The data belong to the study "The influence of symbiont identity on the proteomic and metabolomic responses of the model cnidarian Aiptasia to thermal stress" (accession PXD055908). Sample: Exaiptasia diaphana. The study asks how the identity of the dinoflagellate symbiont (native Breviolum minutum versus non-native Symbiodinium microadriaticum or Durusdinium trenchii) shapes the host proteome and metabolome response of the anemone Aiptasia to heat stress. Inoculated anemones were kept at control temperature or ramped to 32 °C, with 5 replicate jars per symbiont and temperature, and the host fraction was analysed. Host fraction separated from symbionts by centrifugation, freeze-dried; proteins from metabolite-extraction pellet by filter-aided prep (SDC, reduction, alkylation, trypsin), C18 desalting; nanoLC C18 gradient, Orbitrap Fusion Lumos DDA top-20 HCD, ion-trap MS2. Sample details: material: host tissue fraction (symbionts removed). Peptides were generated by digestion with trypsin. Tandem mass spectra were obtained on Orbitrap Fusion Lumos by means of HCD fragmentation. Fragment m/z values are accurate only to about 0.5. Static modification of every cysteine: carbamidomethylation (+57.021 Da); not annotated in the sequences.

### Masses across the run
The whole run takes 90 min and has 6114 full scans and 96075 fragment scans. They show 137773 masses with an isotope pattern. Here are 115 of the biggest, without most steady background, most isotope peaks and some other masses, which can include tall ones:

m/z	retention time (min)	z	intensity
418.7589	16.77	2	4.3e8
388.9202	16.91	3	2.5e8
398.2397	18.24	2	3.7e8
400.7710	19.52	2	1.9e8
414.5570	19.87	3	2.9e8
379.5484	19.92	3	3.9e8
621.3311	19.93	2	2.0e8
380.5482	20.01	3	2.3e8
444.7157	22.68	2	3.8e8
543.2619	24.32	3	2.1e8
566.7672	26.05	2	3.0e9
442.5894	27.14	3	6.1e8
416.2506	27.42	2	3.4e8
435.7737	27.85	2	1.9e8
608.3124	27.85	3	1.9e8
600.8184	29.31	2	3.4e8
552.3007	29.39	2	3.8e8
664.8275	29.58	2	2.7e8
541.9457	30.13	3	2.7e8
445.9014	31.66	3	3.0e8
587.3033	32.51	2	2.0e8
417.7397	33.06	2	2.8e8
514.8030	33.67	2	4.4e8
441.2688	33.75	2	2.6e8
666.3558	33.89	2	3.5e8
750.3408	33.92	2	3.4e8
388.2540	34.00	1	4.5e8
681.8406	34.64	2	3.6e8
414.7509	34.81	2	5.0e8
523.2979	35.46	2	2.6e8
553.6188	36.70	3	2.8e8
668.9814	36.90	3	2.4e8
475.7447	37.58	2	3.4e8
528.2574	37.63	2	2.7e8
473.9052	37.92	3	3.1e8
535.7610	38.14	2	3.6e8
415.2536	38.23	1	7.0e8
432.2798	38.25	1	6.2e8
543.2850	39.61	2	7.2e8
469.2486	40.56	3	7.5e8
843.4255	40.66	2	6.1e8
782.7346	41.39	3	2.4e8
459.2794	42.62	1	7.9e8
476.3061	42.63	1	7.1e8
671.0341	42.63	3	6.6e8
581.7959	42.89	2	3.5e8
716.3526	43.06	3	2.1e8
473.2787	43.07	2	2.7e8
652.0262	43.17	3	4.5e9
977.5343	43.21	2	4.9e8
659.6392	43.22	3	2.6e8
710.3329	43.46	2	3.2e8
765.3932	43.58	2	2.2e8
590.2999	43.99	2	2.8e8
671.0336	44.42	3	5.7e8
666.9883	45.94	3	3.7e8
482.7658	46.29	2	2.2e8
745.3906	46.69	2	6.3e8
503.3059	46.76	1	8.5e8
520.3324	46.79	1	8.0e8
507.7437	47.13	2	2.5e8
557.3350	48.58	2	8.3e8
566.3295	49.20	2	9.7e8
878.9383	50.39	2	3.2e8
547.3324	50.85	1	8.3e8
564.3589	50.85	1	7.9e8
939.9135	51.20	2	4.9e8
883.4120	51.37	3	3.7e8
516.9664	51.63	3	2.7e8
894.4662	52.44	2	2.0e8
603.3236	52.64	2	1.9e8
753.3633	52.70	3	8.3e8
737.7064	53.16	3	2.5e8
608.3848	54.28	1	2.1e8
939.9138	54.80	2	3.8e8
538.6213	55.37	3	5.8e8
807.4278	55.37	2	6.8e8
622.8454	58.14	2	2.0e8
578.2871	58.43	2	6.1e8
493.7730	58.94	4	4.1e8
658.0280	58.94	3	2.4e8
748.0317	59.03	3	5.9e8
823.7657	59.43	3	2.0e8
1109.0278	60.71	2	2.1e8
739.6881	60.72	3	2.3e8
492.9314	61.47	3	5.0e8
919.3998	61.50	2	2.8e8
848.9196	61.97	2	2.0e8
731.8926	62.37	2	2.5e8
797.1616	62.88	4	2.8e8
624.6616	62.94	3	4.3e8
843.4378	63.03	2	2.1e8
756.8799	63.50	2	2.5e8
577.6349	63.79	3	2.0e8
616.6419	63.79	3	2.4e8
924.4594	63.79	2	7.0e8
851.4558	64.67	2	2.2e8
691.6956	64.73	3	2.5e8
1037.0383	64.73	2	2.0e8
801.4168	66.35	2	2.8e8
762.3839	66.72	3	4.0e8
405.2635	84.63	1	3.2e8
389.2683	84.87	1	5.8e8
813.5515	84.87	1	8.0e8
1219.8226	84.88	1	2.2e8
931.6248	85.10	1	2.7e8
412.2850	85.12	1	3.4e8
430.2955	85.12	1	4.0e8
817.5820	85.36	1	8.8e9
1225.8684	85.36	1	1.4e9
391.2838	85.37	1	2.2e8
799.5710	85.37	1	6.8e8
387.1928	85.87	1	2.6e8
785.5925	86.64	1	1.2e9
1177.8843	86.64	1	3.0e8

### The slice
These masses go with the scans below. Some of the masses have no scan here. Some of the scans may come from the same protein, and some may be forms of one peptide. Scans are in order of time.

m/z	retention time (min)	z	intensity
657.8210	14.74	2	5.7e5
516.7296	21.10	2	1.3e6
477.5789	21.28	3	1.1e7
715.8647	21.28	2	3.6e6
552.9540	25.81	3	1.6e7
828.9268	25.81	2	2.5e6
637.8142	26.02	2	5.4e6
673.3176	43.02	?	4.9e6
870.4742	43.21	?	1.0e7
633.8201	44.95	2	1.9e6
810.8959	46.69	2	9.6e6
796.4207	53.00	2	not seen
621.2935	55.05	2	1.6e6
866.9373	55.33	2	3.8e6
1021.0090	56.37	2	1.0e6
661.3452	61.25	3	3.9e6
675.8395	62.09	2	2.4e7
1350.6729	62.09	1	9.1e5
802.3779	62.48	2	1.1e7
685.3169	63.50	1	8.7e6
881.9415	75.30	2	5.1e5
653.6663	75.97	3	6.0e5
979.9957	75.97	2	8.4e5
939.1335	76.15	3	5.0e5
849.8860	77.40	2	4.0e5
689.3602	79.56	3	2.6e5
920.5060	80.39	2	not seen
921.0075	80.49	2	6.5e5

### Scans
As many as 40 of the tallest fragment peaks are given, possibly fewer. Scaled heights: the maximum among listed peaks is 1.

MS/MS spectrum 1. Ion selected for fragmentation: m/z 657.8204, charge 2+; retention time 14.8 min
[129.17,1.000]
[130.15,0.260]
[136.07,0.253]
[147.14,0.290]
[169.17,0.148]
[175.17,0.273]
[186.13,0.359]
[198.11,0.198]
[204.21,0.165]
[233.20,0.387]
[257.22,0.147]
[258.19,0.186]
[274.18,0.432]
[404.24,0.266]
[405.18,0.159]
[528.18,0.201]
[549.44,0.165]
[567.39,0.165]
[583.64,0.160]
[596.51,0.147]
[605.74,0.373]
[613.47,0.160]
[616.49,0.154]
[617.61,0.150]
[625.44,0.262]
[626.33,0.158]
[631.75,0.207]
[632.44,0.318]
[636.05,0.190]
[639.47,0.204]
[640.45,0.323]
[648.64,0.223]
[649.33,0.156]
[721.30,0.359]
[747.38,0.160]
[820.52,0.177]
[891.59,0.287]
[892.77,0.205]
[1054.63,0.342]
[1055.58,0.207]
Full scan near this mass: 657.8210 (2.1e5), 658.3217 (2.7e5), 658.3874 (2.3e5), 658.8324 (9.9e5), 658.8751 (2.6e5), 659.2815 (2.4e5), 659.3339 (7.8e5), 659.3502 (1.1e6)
Peptide call: M[Oxidation]IYASTKDDVR
Reliability: confident, 99%
Source protein: ADF-H domain-containing protein (A0A913YCE6)
Matched peaks: 175.17 = y1+; 274.18 = y2+; 632.44 = y5+; 820.52 = y7+; 891.59 = y8+; 1054.63 = y9+; 257.22 = y2-NH3+; 233.20 = a2+; 136.07 = Imm-Y; 892.77 = y8+ isotope; 1055.58 = y9+ isotope

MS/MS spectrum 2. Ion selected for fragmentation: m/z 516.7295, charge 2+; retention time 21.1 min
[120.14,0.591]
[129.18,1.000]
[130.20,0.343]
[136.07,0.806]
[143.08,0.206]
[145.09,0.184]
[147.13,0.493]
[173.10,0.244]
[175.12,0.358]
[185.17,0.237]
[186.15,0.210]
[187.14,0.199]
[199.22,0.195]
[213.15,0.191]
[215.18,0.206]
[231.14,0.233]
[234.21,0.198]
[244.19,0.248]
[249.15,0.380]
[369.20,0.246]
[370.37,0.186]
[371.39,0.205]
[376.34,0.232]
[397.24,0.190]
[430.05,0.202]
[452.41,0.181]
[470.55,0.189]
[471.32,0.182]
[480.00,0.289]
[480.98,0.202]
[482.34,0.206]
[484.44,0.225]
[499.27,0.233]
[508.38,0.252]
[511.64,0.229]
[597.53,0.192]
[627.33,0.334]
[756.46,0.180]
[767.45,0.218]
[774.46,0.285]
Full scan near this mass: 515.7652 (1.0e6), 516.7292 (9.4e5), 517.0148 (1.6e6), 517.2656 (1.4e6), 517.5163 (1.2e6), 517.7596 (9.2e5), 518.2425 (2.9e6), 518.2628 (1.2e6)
Peptide call: EEFTEYSK
Reliability: confident, 99%
Source protein: Eukaryotic translation initiation factor 3 subunit J (A0A913YVQ5)
Matched peaks: 147.13 = y1+; 234.21 = y2+; 397.24 = y3+; 627.33 = y5+; 774.46 = y6+; 452.41 = y7++; 129.18 = y1-H2O+; 756.46 = y6-H2O+; 231.14 = a2+; 120.14 = Imm-F; 136.07 = Imm-Y

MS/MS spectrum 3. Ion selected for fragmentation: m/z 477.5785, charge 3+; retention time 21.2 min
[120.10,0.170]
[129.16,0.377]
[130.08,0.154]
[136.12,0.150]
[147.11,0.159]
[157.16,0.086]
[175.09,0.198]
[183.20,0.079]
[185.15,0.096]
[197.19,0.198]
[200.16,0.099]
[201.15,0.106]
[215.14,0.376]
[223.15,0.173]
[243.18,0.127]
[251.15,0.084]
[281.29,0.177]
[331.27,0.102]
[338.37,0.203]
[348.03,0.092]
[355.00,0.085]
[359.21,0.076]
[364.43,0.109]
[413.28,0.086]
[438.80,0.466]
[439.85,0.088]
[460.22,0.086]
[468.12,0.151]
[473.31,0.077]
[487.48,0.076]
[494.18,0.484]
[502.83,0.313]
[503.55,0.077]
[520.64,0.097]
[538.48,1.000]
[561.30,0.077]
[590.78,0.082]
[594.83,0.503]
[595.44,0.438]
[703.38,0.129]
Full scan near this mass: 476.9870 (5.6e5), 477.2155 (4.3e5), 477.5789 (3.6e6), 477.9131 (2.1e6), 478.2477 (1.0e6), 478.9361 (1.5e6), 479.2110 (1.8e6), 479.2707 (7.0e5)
Peptide call: EILAQAEDTERR
Reliability: confident, 99%
Source protein: Tropomyosin (A0A913WTM8)
Matched peaks: 175.09 = y1+; 331.27 = y2+; 460.22 = y3+; 561.30 = y4+; 281.29 = y4++; 438.80 = y7++; 502.83 = y8++; 538.48 = y9++; 359.21 = y9+++; 594.83 = y10++; 243.18 = b2+; 157.16 = y1-H2O+; 215.14 = a2+

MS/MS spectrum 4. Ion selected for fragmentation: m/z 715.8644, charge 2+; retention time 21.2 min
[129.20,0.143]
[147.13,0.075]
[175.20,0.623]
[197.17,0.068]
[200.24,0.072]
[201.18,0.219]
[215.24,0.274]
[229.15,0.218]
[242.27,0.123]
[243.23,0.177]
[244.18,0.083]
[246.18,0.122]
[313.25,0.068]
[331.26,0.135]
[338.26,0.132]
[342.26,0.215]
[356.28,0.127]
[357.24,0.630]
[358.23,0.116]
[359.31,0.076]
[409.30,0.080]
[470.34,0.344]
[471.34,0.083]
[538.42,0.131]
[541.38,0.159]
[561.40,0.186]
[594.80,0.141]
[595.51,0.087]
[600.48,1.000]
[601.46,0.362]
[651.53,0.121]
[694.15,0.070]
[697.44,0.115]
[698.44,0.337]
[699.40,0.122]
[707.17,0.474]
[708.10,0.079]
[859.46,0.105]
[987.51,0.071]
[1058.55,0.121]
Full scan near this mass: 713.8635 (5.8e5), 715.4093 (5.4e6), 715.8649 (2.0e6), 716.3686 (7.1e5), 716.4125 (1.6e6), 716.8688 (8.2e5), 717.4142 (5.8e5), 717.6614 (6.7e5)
Same neutral mass as scan 3, in a different charge state and at about the same time. The peaks in common include scan 3's b2+, y1+, y2+, y4+ and y10++.
Peptide call: EILAQAEDTERR
Reliability: confident, 99%
Source protein: Tropomyosin (A0A913WTM8)
Matched peaks: 175.20 = y1+; 331.26 = y2+; 561.40 = y4+; 594.80 = y10++; 651.53 = y11++; 243.23 = b2+; 356.28 = b3+; 313.25 = y2-H2O+; 859.46 = y7-NH3+; 987.51 = y8-NH3+; 1058.55 = y9-NH3+; 338.26 = b3-H2O+; 409.30 = b4-H2O+; 215.24 = a2+; 538.42 = b5-NH3+ or y9++; 707.17 = parent-H2O++

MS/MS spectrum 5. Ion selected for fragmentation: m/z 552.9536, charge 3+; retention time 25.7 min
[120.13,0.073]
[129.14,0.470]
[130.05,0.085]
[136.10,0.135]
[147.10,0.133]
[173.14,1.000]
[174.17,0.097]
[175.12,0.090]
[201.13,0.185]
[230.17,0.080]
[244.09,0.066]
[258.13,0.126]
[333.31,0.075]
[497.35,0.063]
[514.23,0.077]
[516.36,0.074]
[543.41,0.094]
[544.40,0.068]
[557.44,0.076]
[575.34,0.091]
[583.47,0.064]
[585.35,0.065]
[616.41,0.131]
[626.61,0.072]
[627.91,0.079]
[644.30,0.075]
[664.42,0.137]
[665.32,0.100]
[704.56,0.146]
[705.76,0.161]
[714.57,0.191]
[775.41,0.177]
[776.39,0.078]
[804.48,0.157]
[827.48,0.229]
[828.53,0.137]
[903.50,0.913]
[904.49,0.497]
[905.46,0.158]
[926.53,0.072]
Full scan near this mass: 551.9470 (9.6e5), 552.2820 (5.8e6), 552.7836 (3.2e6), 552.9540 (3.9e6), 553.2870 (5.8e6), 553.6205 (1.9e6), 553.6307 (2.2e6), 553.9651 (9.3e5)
Peptide call: TKEEDKVYFEQLK
Reliability: confident, 99%
Source protein: ADF-H domain-containing protein (A0A913YCE6)
Matched peaks: 147.10 = y1+; 664.42 = y5+; 827.48 = y6+; 926.53 = y7+; 714.57 = y11++; 230.17 = b2+; 497.35 = b8++; 129.14 = y1-H2O+; 575.34 = a5+; 120.13 = Imm-F; 136.10 = Imm-Y; 828.53 = y6+ isotope

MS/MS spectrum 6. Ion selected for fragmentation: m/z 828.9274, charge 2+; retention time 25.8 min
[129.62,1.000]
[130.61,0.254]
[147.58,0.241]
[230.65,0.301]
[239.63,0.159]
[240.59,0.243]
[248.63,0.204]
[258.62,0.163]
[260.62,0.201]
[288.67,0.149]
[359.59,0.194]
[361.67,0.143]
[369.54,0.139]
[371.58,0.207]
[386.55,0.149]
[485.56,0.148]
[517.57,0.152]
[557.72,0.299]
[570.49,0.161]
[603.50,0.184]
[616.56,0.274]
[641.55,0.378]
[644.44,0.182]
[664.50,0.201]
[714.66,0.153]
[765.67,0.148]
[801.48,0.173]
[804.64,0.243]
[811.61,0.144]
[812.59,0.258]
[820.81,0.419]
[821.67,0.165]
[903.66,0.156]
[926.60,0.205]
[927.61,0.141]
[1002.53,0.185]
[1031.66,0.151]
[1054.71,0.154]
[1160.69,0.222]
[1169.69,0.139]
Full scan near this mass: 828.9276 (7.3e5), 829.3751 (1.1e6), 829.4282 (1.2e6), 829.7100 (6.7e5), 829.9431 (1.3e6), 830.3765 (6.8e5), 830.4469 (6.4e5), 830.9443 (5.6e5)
The same neutral mass as scan 5, at another charge and at about the same time. Recurring here: that scan's b2+, y1+, y5+ and y7+.
Peptide call: TKEEDKVYFEQLK
Reliability: confident, 99%
Source protein: ADF-H domain-containing protein (A0A913YCE6)
Matched peaks: 147.58 = y1+; 260.62 = y2+; 517.57 = y4+; 664.50 = y5+; 926.60 = y7+; 1054.71 = y8+; 230.65 = b2+; 359.59 = b3+; 603.50 = b5+; 371.58 = y3-NH3+; 714.66 = b6-NH3+ or y11++; 927.61 = y7+ isotope

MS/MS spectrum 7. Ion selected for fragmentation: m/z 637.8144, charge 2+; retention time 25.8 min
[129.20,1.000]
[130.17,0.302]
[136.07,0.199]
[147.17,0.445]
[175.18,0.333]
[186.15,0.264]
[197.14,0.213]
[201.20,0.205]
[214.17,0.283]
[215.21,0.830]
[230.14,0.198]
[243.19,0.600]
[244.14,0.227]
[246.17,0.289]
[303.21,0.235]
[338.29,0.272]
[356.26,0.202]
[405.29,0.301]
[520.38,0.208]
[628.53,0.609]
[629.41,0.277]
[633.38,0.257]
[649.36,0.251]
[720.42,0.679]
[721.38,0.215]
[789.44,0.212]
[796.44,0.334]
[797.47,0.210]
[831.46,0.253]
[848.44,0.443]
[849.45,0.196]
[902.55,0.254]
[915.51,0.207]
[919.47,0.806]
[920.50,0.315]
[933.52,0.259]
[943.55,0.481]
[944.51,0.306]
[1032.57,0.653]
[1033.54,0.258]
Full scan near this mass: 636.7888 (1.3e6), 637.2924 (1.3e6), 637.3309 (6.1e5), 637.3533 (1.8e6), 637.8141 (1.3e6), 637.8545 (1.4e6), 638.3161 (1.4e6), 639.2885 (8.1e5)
Against scan 3, the neutral mass is about 156.10 Da lighter. The peaks in common include that scan's b2+ and y1+. Shifted by that mass: scan 3's y4+ to 405.29 (y3+ here).
Peptide call: EILAQAEDTER
Reliability: confident, 99%
Source protein: Tropomyosin (A0A913WTM8)
Matched peaks: 175.18 = y1+; 405.29 = y3+; 520.38 = y4+; 649.36 = y5+; 720.42 = y6+; 848.44 = y7+; 919.47 = y8+; 1032.57 = y9+; 243.19 = b2+; 356.26 = b3+; 831.46 = y7-NH3+; 338.29 = b3-H2O+; 215.21 = a2+; 628.53 = parent-H2O++; 721.38 = y6+ isotope; 849.45 = y7+ isotope; 920.50 = y8+ isotope; 1033.54 = y9+ isotope

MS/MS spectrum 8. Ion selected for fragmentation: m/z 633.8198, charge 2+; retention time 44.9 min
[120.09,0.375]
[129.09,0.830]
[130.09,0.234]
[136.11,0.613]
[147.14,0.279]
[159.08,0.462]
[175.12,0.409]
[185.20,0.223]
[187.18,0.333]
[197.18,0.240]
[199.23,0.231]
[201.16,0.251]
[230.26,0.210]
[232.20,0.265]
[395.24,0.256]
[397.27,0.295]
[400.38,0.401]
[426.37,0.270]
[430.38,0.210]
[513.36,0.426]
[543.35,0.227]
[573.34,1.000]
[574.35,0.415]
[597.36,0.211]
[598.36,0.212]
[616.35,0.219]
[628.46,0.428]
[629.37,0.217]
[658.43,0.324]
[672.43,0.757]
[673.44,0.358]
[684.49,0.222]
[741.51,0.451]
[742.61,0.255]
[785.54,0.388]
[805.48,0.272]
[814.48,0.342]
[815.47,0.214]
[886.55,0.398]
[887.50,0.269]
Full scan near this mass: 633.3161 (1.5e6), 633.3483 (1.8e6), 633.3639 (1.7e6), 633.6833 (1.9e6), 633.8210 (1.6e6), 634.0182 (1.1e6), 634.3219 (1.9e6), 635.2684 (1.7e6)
Peptide call: ESSGTFDLVVGR
Reliability: probable, 90%
Source protein: Adhesion G-protein coupled receptor V1-like (A0A913YWJ2)
Matched peaks: 175.12 = y1+; 232.20 = y2+; 430.38 = y4+; 543.35 = y5+; 658.43 = y6+; 805.48 = y7+; 199.23 = b2-H2O+; 120.09 = Imm-F

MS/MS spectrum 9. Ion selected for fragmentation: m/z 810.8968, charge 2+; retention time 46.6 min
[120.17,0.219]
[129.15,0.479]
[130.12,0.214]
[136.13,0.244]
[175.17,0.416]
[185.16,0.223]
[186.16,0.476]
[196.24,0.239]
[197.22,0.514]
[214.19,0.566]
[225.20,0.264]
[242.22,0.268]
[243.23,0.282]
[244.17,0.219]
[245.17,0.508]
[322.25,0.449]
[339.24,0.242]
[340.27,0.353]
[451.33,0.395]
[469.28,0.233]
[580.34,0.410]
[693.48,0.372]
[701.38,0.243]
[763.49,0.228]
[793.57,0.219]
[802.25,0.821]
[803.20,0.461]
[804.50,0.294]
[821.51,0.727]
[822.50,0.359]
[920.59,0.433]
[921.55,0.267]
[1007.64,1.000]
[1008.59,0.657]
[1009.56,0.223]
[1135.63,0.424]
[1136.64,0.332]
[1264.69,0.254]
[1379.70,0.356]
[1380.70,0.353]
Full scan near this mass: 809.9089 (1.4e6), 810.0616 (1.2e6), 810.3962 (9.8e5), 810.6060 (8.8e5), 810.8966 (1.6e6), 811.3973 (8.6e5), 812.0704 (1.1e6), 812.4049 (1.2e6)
Peptide call: QLDEQSVQIEEFR
Reliability: confident, 99%
Source protein: Tropomyosin (A0A913WTM8)
Matched peaks: 175.17 = y1+; 322.25 = y2+; 451.33 = y3+; 580.34 = y4+; 693.48 = y5+; 821.51 = y6+; 920.59 = y7+; 1007.64 = y8+; 1135.63 = y9+; 1264.69 = y10+; 1379.70 = y11+; 242.22 = b2+; 701.38 = b6+; 804.50 = y6-NH3+; 225.20 = b2-NH3+; 339.24 = b3-H2O+; 340.27 = b3-NH3+; 469.28 = b4-NH3+; 214.19 = a2+; 802.25 = parent-H2O++; 120.17 = Imm-F; 822.50 = y6+ isotope; 921.55 = y7+ isotope; 1008.59 = y8+ isotope; 1136.64 = y9+ isotope; 1380.70 = y11+ isotope

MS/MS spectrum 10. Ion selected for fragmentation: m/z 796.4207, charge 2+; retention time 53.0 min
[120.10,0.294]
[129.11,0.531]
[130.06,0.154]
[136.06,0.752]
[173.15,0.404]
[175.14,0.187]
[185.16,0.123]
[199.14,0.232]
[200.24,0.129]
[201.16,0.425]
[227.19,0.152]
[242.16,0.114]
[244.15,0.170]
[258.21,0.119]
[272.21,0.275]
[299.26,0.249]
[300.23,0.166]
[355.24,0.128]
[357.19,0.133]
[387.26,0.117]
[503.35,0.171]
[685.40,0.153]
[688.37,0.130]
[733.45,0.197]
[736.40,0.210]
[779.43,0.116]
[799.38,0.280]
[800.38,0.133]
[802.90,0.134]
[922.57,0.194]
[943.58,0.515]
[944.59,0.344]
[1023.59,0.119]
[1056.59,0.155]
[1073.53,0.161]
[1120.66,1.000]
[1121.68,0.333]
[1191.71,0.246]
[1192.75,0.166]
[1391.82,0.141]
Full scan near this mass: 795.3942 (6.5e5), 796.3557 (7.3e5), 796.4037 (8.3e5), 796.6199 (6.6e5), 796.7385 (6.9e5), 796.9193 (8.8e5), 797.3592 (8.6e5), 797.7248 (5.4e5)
Peptide call: TVAEAPTSVSFDVIR
Reliability: confident, 99%
Source protein: Adhesion G-protein coupled receptor V1-like (A0A913YWJ2)
Matched peaks: 175.14 = y1+; 387.26 = y3+; 736.40 = y6+; 922.57 = y8+; 1023.59 = y9+; 1120.66 = y10+; 1191.71 = y11+; 1391.82 = y13+; 201.16 = b2+; 272.21 = b3+; 943.58 = b10+; 503.35 = y9-H2O++; 173.15 = a2+; 244.15 = a3+; 120.10 = Imm-F; 944.59 = b10+ isotope; 1121.68 = y10+ isotope; 1192.75 = y11+ isotope

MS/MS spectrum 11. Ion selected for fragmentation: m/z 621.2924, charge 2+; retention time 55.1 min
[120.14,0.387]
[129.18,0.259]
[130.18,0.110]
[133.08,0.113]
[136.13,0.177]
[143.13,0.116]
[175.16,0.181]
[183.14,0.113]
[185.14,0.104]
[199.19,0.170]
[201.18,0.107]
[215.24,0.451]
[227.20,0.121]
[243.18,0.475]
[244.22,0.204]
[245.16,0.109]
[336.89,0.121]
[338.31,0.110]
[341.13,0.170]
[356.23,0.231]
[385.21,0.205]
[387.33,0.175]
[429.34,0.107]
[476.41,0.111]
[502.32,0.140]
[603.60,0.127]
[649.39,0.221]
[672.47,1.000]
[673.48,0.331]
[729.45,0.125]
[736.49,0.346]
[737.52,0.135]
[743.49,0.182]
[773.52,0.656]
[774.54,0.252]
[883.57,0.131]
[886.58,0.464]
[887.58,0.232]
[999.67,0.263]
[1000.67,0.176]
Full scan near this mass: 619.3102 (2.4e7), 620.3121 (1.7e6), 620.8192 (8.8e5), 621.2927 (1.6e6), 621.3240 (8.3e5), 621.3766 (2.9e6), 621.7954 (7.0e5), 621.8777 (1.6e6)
Peptide call: EGGDFSFDVIR
Reliability: confident, 99%
Source protein: Adhesion G-protein coupled receptor V1-like (A0A913YWJ2)
Matched peaks: 175.16 = y1+; 387.33 = y3+; 502.32 = y4+; 649.39 = y5+; 736.49 = y6+; 883.57 = y7+; 341.13 = b4-H2O+; 120.14 = Imm-F; 737.52 = y6+ isotope

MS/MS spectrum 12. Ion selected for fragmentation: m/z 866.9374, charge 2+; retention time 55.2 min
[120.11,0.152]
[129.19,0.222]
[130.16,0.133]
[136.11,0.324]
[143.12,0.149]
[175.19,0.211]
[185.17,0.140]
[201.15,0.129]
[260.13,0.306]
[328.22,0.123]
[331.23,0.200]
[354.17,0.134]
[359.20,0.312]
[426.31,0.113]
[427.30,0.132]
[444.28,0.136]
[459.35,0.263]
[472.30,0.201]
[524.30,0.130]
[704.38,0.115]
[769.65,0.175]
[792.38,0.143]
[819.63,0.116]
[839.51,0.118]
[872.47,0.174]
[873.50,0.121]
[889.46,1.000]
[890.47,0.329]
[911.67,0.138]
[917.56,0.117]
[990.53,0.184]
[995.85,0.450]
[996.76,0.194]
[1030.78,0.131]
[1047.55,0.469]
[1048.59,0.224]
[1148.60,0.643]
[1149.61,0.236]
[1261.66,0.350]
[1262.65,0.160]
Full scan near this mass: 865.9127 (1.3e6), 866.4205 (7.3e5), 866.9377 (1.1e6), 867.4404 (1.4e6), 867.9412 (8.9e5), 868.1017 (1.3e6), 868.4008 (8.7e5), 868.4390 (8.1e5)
Peptide call: SGDVILTGTPPGVGCFR
Reliability: confident, 99%
Source protein: Fumarylacetoacetase-like C-terminal domain-containing protein (A0A913X7N1)
Matched peaks: 175.19 = y1+; 792.38 = y7+; 889.46 = y8+; 990.53 = y9+; 1047.55 = y10+; 524.30 = y10++; 1148.60 = y11+; 1261.66 = y12+; 260.13 = b3+; 359.20 = b4+; 472.30 = b5+; 872.47 = y8-NH3+; 331.23 = a4+; 444.28 = a5+; 120.11 = Imm-F; 873.50 = y8-NH3+ isotope; 890.47 = y8+ isotope; 1048.59 = y10+ isotope; 1149.61 = y11+ isotope; 1262.65 = y12+ isotope

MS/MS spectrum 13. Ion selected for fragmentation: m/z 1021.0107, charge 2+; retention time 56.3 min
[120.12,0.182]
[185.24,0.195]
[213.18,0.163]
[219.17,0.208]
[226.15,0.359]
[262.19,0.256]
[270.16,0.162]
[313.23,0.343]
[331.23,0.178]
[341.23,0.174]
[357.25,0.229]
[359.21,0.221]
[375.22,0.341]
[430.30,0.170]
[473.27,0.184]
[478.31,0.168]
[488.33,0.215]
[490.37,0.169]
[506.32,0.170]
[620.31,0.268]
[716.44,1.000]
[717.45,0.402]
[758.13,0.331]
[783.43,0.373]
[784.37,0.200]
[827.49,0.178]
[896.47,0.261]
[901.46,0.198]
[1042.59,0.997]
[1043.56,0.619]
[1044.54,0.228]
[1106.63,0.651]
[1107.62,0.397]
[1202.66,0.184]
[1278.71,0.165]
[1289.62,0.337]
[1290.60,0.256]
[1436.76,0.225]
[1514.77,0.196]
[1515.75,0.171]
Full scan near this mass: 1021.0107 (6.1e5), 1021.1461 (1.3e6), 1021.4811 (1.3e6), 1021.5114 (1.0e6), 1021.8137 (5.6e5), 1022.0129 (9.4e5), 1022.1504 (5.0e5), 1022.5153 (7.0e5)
Peptide call: FASSIVGTGDPILYNEETK
Reliability: probable, 90%
Source protein: Fumarylacetoacetase-like C-terminal domain-containing protein (A0A913X7N1)
Matched peaks: 620.31 = y5+; 783.43 = y6+; 896.47 = y7+; 1106.63 = y9+; 1278.71 = y11+; 1436.76 = y13+; 219.17 = b2+; 359.21 = y3-H2O+; 375.22 = b4-H2O+; 478.31 = a5+; 488.33 = b5-H2O+ or y4-H2O+; 506.32 = y4+ or b5+; 784.37 = y6+ isotope; 1107.62 = y9+ isotope

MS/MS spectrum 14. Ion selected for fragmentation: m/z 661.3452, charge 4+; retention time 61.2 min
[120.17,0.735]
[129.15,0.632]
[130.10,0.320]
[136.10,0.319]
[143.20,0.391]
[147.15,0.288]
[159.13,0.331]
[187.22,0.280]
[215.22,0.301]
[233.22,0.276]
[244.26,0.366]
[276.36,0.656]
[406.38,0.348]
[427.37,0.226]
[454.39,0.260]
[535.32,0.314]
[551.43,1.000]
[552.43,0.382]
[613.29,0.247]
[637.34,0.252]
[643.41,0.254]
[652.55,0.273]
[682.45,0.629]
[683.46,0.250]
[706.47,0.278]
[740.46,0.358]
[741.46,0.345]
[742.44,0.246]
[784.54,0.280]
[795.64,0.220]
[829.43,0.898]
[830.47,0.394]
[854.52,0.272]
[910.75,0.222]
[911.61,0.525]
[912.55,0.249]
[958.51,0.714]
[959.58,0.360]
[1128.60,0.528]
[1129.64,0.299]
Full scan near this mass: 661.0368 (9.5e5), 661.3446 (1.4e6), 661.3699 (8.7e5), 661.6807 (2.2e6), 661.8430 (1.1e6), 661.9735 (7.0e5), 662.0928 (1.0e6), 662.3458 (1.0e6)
Peptide call: DTVYKVPANDKEALASSLM[Oxidation]GIFEK
Reliability: unlikely, 30%
Matched peaks: 147.15 = y1+; 276.36 = y2+; 740.46 = y6+; 427.37 = y7++; 454.39 = b12+++; 129.15 = y1-H2O+; 706.47 = b6+ or y13++; 120.17 = Imm-F; 136.10 = Imm-Y

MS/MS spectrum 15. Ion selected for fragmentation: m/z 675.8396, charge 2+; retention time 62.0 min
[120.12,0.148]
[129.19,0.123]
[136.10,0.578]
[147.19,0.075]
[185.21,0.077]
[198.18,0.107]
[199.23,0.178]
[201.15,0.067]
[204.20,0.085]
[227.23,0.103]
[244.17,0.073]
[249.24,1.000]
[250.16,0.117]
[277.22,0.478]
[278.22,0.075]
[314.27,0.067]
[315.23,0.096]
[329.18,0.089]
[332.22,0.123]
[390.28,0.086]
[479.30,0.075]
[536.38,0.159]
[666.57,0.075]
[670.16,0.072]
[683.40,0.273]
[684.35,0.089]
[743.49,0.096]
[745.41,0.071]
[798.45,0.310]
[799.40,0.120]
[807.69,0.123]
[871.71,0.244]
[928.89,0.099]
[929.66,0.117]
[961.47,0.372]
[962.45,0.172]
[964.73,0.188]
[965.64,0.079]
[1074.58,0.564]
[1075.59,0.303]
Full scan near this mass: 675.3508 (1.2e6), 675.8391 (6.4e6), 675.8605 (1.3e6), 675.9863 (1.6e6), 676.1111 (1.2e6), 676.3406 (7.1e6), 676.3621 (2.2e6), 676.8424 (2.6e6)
Peptide call: YILYDFGFQGK
Reliability: confident, 99%
Source protein: ADF-H domain-containing protein (A0A913YCE6)
Matched peaks: 147.19 = y1+; 204.20 = y2+; 332.22 = y3+; 479.30 = y4+; 536.38 = y5+; 683.40 = y6+; 798.45 = y7+; 961.47 = y8+; 1074.58 = y9+; 277.22 = b2+; 390.28 = b3+; 129.19 = y1-H2O+; 314.27 = y3-H2O+; 315.23 = y3-NH3+; 249.24 = a2+; 120.12 = Imm-F; 684.35 = y6+ isotope; 799.40 = y7+ isotope; 962.45 = y8+ isotope; 1075.59 = y9+ isotope

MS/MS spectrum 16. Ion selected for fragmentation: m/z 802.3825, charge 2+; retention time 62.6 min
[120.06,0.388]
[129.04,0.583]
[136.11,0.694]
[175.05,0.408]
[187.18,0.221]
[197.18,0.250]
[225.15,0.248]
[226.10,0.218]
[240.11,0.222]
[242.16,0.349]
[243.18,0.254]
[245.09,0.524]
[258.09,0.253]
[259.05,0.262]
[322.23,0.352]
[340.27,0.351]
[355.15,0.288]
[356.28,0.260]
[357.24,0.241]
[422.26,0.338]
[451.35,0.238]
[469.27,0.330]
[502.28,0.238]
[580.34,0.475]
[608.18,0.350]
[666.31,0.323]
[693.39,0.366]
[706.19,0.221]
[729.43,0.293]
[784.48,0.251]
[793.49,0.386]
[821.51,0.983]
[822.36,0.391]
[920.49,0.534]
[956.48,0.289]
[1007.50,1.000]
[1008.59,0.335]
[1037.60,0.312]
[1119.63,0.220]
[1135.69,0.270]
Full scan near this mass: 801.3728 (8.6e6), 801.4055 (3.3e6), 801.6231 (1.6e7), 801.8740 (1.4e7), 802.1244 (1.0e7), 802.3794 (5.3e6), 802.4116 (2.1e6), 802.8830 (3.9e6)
Against scan 9, this peptide measures about 17.03 Da lighter. Shared peaks include that scan's y2+, y3+, y4+, y5+, y6+, y7+, y8+ and y9+. Shifted by that mass: that scan's b2+ to 225.15.
Peptide call: [Gln->pyro-Glu]-QLDEQSVQIEEFR
Reliability: confident, 99%
Source protein: Tropomyosin (A0A913WTM8)
Matched peaks: 175.05 = y1+; 322.23 = y2+; 451.35 = y3+; 580.34 = y4+; 693.39 = y5+; 821.51 = y6+; 920.49 = y7+; 1007.50 = y8+; 1135.69 = y9+; 225.15 = b2+; 340.27 = b3+; 469.27 = b4+; 666.31 = b6-H2O+; 197.18 = a2+; 793.49 = parent-H2O++; 120.06 = Imm-F; 822.36 = y6+ isotope; 1008.59 = y8+ isotope

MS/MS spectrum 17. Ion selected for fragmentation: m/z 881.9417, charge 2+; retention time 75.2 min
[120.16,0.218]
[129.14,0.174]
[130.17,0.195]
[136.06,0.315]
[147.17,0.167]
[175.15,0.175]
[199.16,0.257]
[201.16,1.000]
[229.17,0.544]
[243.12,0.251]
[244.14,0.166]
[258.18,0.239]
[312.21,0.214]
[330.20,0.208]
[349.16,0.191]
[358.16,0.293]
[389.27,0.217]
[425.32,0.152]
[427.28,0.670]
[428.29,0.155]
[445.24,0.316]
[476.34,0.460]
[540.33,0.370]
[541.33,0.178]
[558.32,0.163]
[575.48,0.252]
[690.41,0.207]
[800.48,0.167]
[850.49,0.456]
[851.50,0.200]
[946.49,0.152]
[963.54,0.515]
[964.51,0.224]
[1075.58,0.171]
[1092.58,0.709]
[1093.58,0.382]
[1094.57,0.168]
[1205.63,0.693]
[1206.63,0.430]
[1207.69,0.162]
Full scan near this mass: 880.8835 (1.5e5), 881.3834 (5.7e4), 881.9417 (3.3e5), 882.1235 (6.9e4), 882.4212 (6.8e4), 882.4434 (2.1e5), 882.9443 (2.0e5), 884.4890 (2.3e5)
Peptide call: DIESLLELCDVSLEK
Reliability: confident, 99%
Source protein: Nuclear-export cofactor Arc1-like N-terminal domain-containing protein (A0A913YV73)
Matched peaks: 147.17 = y1+; 389.27 = y3+; 476.34 = y4+; 575.48 = y5+; 690.41 = y6+; 850.49 = y7+; 963.54 = y8+; 1092.58 = y9+; 1205.63 = y10+; 229.17 = b2+; 358.16 = b3+; 445.24 = b4+; 558.32 = b5+; 800.48 = b7+; 129.14 = y1-H2O+; 130.17 = y1-NH3+; 258.18 = y2-H2O+; 946.49 = y8-NH3+; 1075.58 = y9-NH3+; 427.28 = b4-H2O+; 540.33 = b5-H2O+; 201.16 = a2+; 330.20 = a3+; 428.29 = b4-H2O+ isotope; 541.33 = b5-H2O+ isotope; 851.50 = y7+ isotope; 964.51 = y8+ isotope; 1093.58 = y9+ isotope; 1206.63 = y10+ isotope

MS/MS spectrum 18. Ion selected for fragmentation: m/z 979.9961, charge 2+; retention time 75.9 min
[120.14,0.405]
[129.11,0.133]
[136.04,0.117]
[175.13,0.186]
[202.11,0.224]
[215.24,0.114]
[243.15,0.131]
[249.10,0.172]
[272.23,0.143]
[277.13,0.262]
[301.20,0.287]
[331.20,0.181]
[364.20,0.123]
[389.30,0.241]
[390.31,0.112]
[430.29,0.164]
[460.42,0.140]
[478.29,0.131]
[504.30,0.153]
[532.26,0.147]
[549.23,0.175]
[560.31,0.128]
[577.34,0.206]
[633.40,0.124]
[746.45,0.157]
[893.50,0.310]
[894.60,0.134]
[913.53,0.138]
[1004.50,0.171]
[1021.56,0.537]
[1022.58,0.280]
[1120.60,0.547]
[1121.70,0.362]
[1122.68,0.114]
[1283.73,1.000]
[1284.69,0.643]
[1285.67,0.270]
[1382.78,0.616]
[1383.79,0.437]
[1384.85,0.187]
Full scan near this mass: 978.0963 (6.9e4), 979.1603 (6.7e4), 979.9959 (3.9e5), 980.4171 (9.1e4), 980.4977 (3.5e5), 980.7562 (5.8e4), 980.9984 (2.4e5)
Peptide call: FESNVVYVQFLEDTLR
Reliability: confident, 99%
Source protein: Eukaryotic translation initiation factor 3 subunit J (A0A913YVQ5)
Matched peaks: 175.13 = y1+; 389.30 = y3+; 504.30 = y4+; 633.40 = y5+; 746.45 = y6+; 893.50 = y7+; 1021.56 = y8+; 1120.60 = y9+; 1283.73 = y10+; 1382.78 = y11+; 277.13 = b2+; 364.20 = b3+; 478.29 = b4+; 577.34 = b5+; 1004.50 = y8-NH3+; 560.31 = b5-NH3+; 249.10 = a2+; 549.23 = a5+; 136.04 = Imm-Y; 894.60 = y7+ isotope; 1022.58 = y8+ isotope; 1121.70 = y9+ isotope; 1284.69 = y10+ isotope; 1383.79 = y11+ isotope

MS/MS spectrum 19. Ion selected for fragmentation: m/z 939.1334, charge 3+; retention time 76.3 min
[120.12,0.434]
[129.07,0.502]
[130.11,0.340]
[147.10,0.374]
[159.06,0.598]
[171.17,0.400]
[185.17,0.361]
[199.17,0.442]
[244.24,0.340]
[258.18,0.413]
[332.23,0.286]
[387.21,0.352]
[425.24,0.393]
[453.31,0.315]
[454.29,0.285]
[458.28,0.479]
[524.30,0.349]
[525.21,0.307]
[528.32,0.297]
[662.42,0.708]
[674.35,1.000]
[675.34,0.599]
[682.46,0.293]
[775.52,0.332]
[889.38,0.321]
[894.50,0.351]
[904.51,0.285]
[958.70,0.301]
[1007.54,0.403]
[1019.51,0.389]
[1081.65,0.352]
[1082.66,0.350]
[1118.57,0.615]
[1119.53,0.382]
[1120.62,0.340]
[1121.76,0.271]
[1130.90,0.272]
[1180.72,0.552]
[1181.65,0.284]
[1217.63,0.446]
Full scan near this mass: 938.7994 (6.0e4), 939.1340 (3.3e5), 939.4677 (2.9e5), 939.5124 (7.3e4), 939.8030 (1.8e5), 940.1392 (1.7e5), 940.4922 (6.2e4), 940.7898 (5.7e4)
Peptide call: KPPVFLQVGDVVECEVDEIGCIANK
Reliability: probable, 90%
Source protein: Fumarylacetoacetase-like C-terminal domain-containing protein (A0A913X7N1)
Matched peaks: 147.10 = y1+; 332.23 = y3+; 662.42 = y6+; 775.52 = y7+; 904.51 = y8+; 1019.51 = y9+; 1118.57 = y10+; 682.46 = b6+; 1081.65 = b10+; 1180.72 = b11+; 129.07 = y1-H2O+; 120.12 = Imm-F; 1119.53 = y10+ isotope; 1181.65 = b11+ isotope

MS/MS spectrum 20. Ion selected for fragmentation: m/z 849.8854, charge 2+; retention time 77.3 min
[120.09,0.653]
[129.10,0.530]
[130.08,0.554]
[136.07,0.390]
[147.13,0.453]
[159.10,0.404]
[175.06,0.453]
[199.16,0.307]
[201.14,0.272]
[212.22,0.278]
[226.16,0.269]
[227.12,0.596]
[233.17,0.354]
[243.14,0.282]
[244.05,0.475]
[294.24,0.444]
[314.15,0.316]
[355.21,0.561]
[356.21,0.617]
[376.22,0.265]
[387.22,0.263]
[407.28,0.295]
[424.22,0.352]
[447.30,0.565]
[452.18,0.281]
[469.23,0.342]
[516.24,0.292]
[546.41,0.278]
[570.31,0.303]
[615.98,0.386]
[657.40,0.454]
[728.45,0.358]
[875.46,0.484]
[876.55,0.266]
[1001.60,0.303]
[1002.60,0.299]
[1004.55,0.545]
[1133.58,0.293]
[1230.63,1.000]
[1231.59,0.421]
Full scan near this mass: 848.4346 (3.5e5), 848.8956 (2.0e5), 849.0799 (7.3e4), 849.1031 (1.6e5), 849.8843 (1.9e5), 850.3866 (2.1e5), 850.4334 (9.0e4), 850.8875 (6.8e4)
Peptide call: [Gln->pyro-Glu]-QDQNPEEFASYLFK
Reliability: confident, 99%
Source protein: Adhesion G-protein coupled receptor V1-like (A0A913YWJ2)
Matched peaks: 147.13 = y1+; 294.24 = y2+; 407.28 = y3+; 570.31 = y4+; 657.40 = y5+; 728.45 = y6+; 875.46 = y7+; 1004.55 = y8+; 1133.58 = y9+; 1230.63 = y10+; 615.98 = y10++; 227.12 = b2+; 355.21 = b3+; 469.23 = b4+; 129.10 = y1-H2O+; 452.18 = b4-NH3+; 199.16 = a2+; 120.09 = Imm-F; 136.07 = Imm-Y; 876.55 = y7+ isotope; 1231.59 = y10+ isotope

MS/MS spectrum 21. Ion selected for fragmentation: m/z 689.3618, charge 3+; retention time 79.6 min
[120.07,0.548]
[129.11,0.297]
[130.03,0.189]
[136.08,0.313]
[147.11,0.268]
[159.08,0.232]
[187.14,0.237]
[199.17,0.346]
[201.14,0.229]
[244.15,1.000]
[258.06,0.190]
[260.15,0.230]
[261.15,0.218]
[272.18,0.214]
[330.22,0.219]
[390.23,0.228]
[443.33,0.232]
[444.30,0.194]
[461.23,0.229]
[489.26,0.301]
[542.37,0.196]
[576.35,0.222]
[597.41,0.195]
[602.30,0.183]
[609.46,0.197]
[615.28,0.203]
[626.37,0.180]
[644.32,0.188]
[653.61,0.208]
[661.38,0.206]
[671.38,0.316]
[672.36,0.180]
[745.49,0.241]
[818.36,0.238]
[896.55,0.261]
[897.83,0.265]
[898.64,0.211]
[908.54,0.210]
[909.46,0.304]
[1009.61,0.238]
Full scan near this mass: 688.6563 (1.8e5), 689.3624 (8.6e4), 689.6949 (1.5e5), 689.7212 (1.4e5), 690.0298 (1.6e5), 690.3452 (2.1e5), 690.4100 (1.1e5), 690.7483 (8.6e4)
Peptide call: no confident match

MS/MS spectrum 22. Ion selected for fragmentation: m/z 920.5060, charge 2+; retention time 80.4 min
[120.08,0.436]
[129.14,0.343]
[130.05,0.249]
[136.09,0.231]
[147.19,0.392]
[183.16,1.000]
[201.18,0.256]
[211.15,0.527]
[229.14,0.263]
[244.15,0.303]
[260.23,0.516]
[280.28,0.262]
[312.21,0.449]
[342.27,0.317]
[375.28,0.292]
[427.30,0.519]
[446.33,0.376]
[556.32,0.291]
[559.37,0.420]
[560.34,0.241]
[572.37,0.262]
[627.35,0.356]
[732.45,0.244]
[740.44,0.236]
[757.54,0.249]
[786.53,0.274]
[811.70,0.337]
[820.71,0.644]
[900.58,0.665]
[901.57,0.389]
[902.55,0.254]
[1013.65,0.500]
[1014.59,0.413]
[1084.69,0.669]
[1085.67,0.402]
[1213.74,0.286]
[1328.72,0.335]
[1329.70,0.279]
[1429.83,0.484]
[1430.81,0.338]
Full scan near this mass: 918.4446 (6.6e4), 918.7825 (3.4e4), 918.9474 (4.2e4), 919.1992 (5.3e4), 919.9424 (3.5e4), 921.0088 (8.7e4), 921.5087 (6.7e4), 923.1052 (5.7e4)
Peptide call: LSPLTDEAINNILADLK
Reliability: confident, 99%
Source protein: Adhesion G-protein coupled receptor V1-like (A0A913YWJ2)
Matched peaks: 147.19 = y1+; 260.23 = y2+; 375.28 = y3+; 446.33 = y4+; 559.37 = y5+; 786.53 = y7+; 900.58 = y8+; 1013.65 = y9+; 1084.69 = y10+; 1213.74 = y11+; 1328.72 = y12+; 1429.83 = y13+; 820.71 = y15++; 201.18 = b2+; 627.35 = b6+; 129.14 = y1-H2O+; 183.16 = b2-H2O+; 280.28 = b3-H2O+; 901.57 = y8+ isotope; 1085.67 = y10+ isotope; 1329.70 = y12+ isotope; 1430.81 = y13+ isotope

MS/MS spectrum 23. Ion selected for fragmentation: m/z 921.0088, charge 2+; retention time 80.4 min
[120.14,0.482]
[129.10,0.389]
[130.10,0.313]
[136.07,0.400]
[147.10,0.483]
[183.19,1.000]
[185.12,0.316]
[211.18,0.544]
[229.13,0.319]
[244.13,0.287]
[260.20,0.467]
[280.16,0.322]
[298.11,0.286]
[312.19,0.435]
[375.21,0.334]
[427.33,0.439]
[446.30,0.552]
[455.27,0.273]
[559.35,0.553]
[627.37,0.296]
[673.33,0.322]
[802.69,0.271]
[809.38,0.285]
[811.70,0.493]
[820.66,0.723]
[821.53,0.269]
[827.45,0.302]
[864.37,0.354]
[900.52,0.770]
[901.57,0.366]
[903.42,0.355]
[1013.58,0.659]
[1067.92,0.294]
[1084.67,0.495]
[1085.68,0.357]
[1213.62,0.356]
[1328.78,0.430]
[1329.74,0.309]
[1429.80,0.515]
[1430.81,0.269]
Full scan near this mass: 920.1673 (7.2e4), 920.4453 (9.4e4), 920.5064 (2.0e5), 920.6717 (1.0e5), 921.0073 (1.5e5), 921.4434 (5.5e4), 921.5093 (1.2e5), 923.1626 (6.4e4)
Peptide call: LSPLTDEAINNILADLK as its M+1 isotope
Reliability: confident, 99%
Source protein: Adhesion G-protein coupled receptor V1-like (A0A913YWJ2)
Matched peaks: 147.10 = y1+; 260.20 = y2+; 375.21 = y3+; 446.30 = y4+; 559.35 = y5+; 900.52 = y8+; 1013.58 = y9+; 1084.67 = y10+; 1213.62 = y11+; 1328.78 = y12+; 1429.80 = y13+; 820.66 = y15++; 298.11 = b3+; 627.37 = b6+; 827.45 = b8+; 129.10 = y1-H2O+; 183.19 = b2-H2O+; 280.16 = b3-H2O+; 809.38 = b8-H2O+; 901.57 = y8+ isotope; 1085.68 = y10+ isotope; 1329.74 = y12+ isotope; 1430.81 = y13+ isotope

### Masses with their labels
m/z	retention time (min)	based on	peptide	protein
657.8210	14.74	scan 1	M[Oxidation]IYASTKDDVR	ADF-H domain-containing protein (A0A913YCE6)
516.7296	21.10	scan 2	EEFTEYSK	Eukaryotic translation initiation factor 3 subunit J (A0A913YVQ5)
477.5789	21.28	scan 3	EILAQAEDTERR	Tropomyosin (A0A913WTM8)
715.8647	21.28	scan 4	EILAQAEDTERR	Tropomyosin (A0A913WTM8)
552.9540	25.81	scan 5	TKEEDKVYFEQLK	ADF-H domain-containing protein (A0A913YCE6)
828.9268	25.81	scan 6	TKEEDKVYFEQLK	ADF-H domain-containing protein (A0A913YCE6)
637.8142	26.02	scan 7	EILAQAEDTER	Tropomyosin (A0A913WTM8)
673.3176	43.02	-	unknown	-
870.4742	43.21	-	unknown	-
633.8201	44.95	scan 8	ESSGTFDLVVGR	Adhesion G-protein coupled receptor V1-like (A0A913YWJ2)
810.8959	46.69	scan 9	QLDEQSVQIEEFR	Tropomyosin (A0A913WTM8)
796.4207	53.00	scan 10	TVAEAPTSVSFDVIR	Adhesion G-protein coupled receptor V1-like (A0A913YWJ2)
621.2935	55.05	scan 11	EGGDFSFDVIR	Adhesion G-protein coupled receptor V1-like (A0A913YWJ2)
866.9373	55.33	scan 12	SGDVILTGTPPGVGCFR	Fumarylacetoacetase-like C-terminal domain-containing protein (A0A913X7N1)
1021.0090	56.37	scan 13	FASSIVGTGDPILYNEETK	Fumarylacetoacetase-like C-terminal domain-containing protein (A0A913X7N1)
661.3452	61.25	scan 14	DTVYKVPANDKEALASSLM[Oxidation]GIFEK (only a guess)	-
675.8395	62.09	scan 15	YILYDFGFQGK	ADF-H domain-containing protein (A0A913YCE6)
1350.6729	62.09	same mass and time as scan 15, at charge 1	YILYDFGFQGK	ADF-H domain-containing protein (A0A913YCE6)
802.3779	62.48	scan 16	[Gln->pyro-Glu]-QLDEQSVQIEEFR	Tropomyosin (A0A913WTM8)
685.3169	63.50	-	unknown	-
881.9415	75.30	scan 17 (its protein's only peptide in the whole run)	DIESLLELCDVSLEK	Nuclear-export cofactor Arc1-like N-terminal domain-containing protein (A0A913YV73) (rests on one peptide)
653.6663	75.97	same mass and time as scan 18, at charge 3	FESNVVYVQFLEDTLR	Eukaryotic translation initiation factor 3 subunit J (A0A913YVQ5)
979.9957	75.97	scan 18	FESNVVYVQFLEDTLR	Eukaryotic translation initiation factor 3 subunit J (A0A913YVQ5)
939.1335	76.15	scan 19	KPPVFLQVGDVVECEVDEIGCIANK	Fumarylacetoacetase-like C-terminal domain-containing protein (A0A913X7N1)
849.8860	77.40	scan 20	[Gln->pyro-Glu]-QDQNPEEFASYLFK	Adhesion G-protein coupled receptor V1-like (A0A913YWJ2)
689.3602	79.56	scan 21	unknown	-
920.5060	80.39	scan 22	LSPLTDEAINNILADLK	Adhesion G-protein coupled receptor V1-like (A0A913YWJ2)
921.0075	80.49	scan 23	LSPLTDEAINNILADLK as its M+1 isotope	Adhesion G-protein coupled receptor V1-like (A0A913YWJ2)

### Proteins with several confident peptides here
- Scans 1, 5, 6 and 15: 3 peptides of ADF-H domain-containing protein (A0A913YCE6). These scans cover residues 54-66, 76-86 and 110-120 of its 150 residues.
- Scans 2 and 18: 2 peptides of Eukaryotic translation initiation factor 3 subunit J (A0A913YVQ5). These scans cover residues 150-157 and 166-181 of its 249 residues.
- Scans 3, 4, 7, 9 and 16: 3 peptides of Tropomyosin (A0A913WTM8). These scans cover residues 200-211 and 218-230 of its 252 residues.
- Scans 8, 10, 11, 20, 22 and 23: 5 peptides of Adhesion G-protein coupled receptor V1-like (A0A913YWJ2). These scans cover residues 760-770, 1682-1693, 2248-2262, 3609-3622 and 4891-4907 of its 5546 residues.
- Scans 12, 13 and 19: 3 peptides of Fumarylacetoacetase-like C-terminal domain-containing protein (A0A913X7N1). These scans cover residues 108-126 and 243-284 of its 291 residues.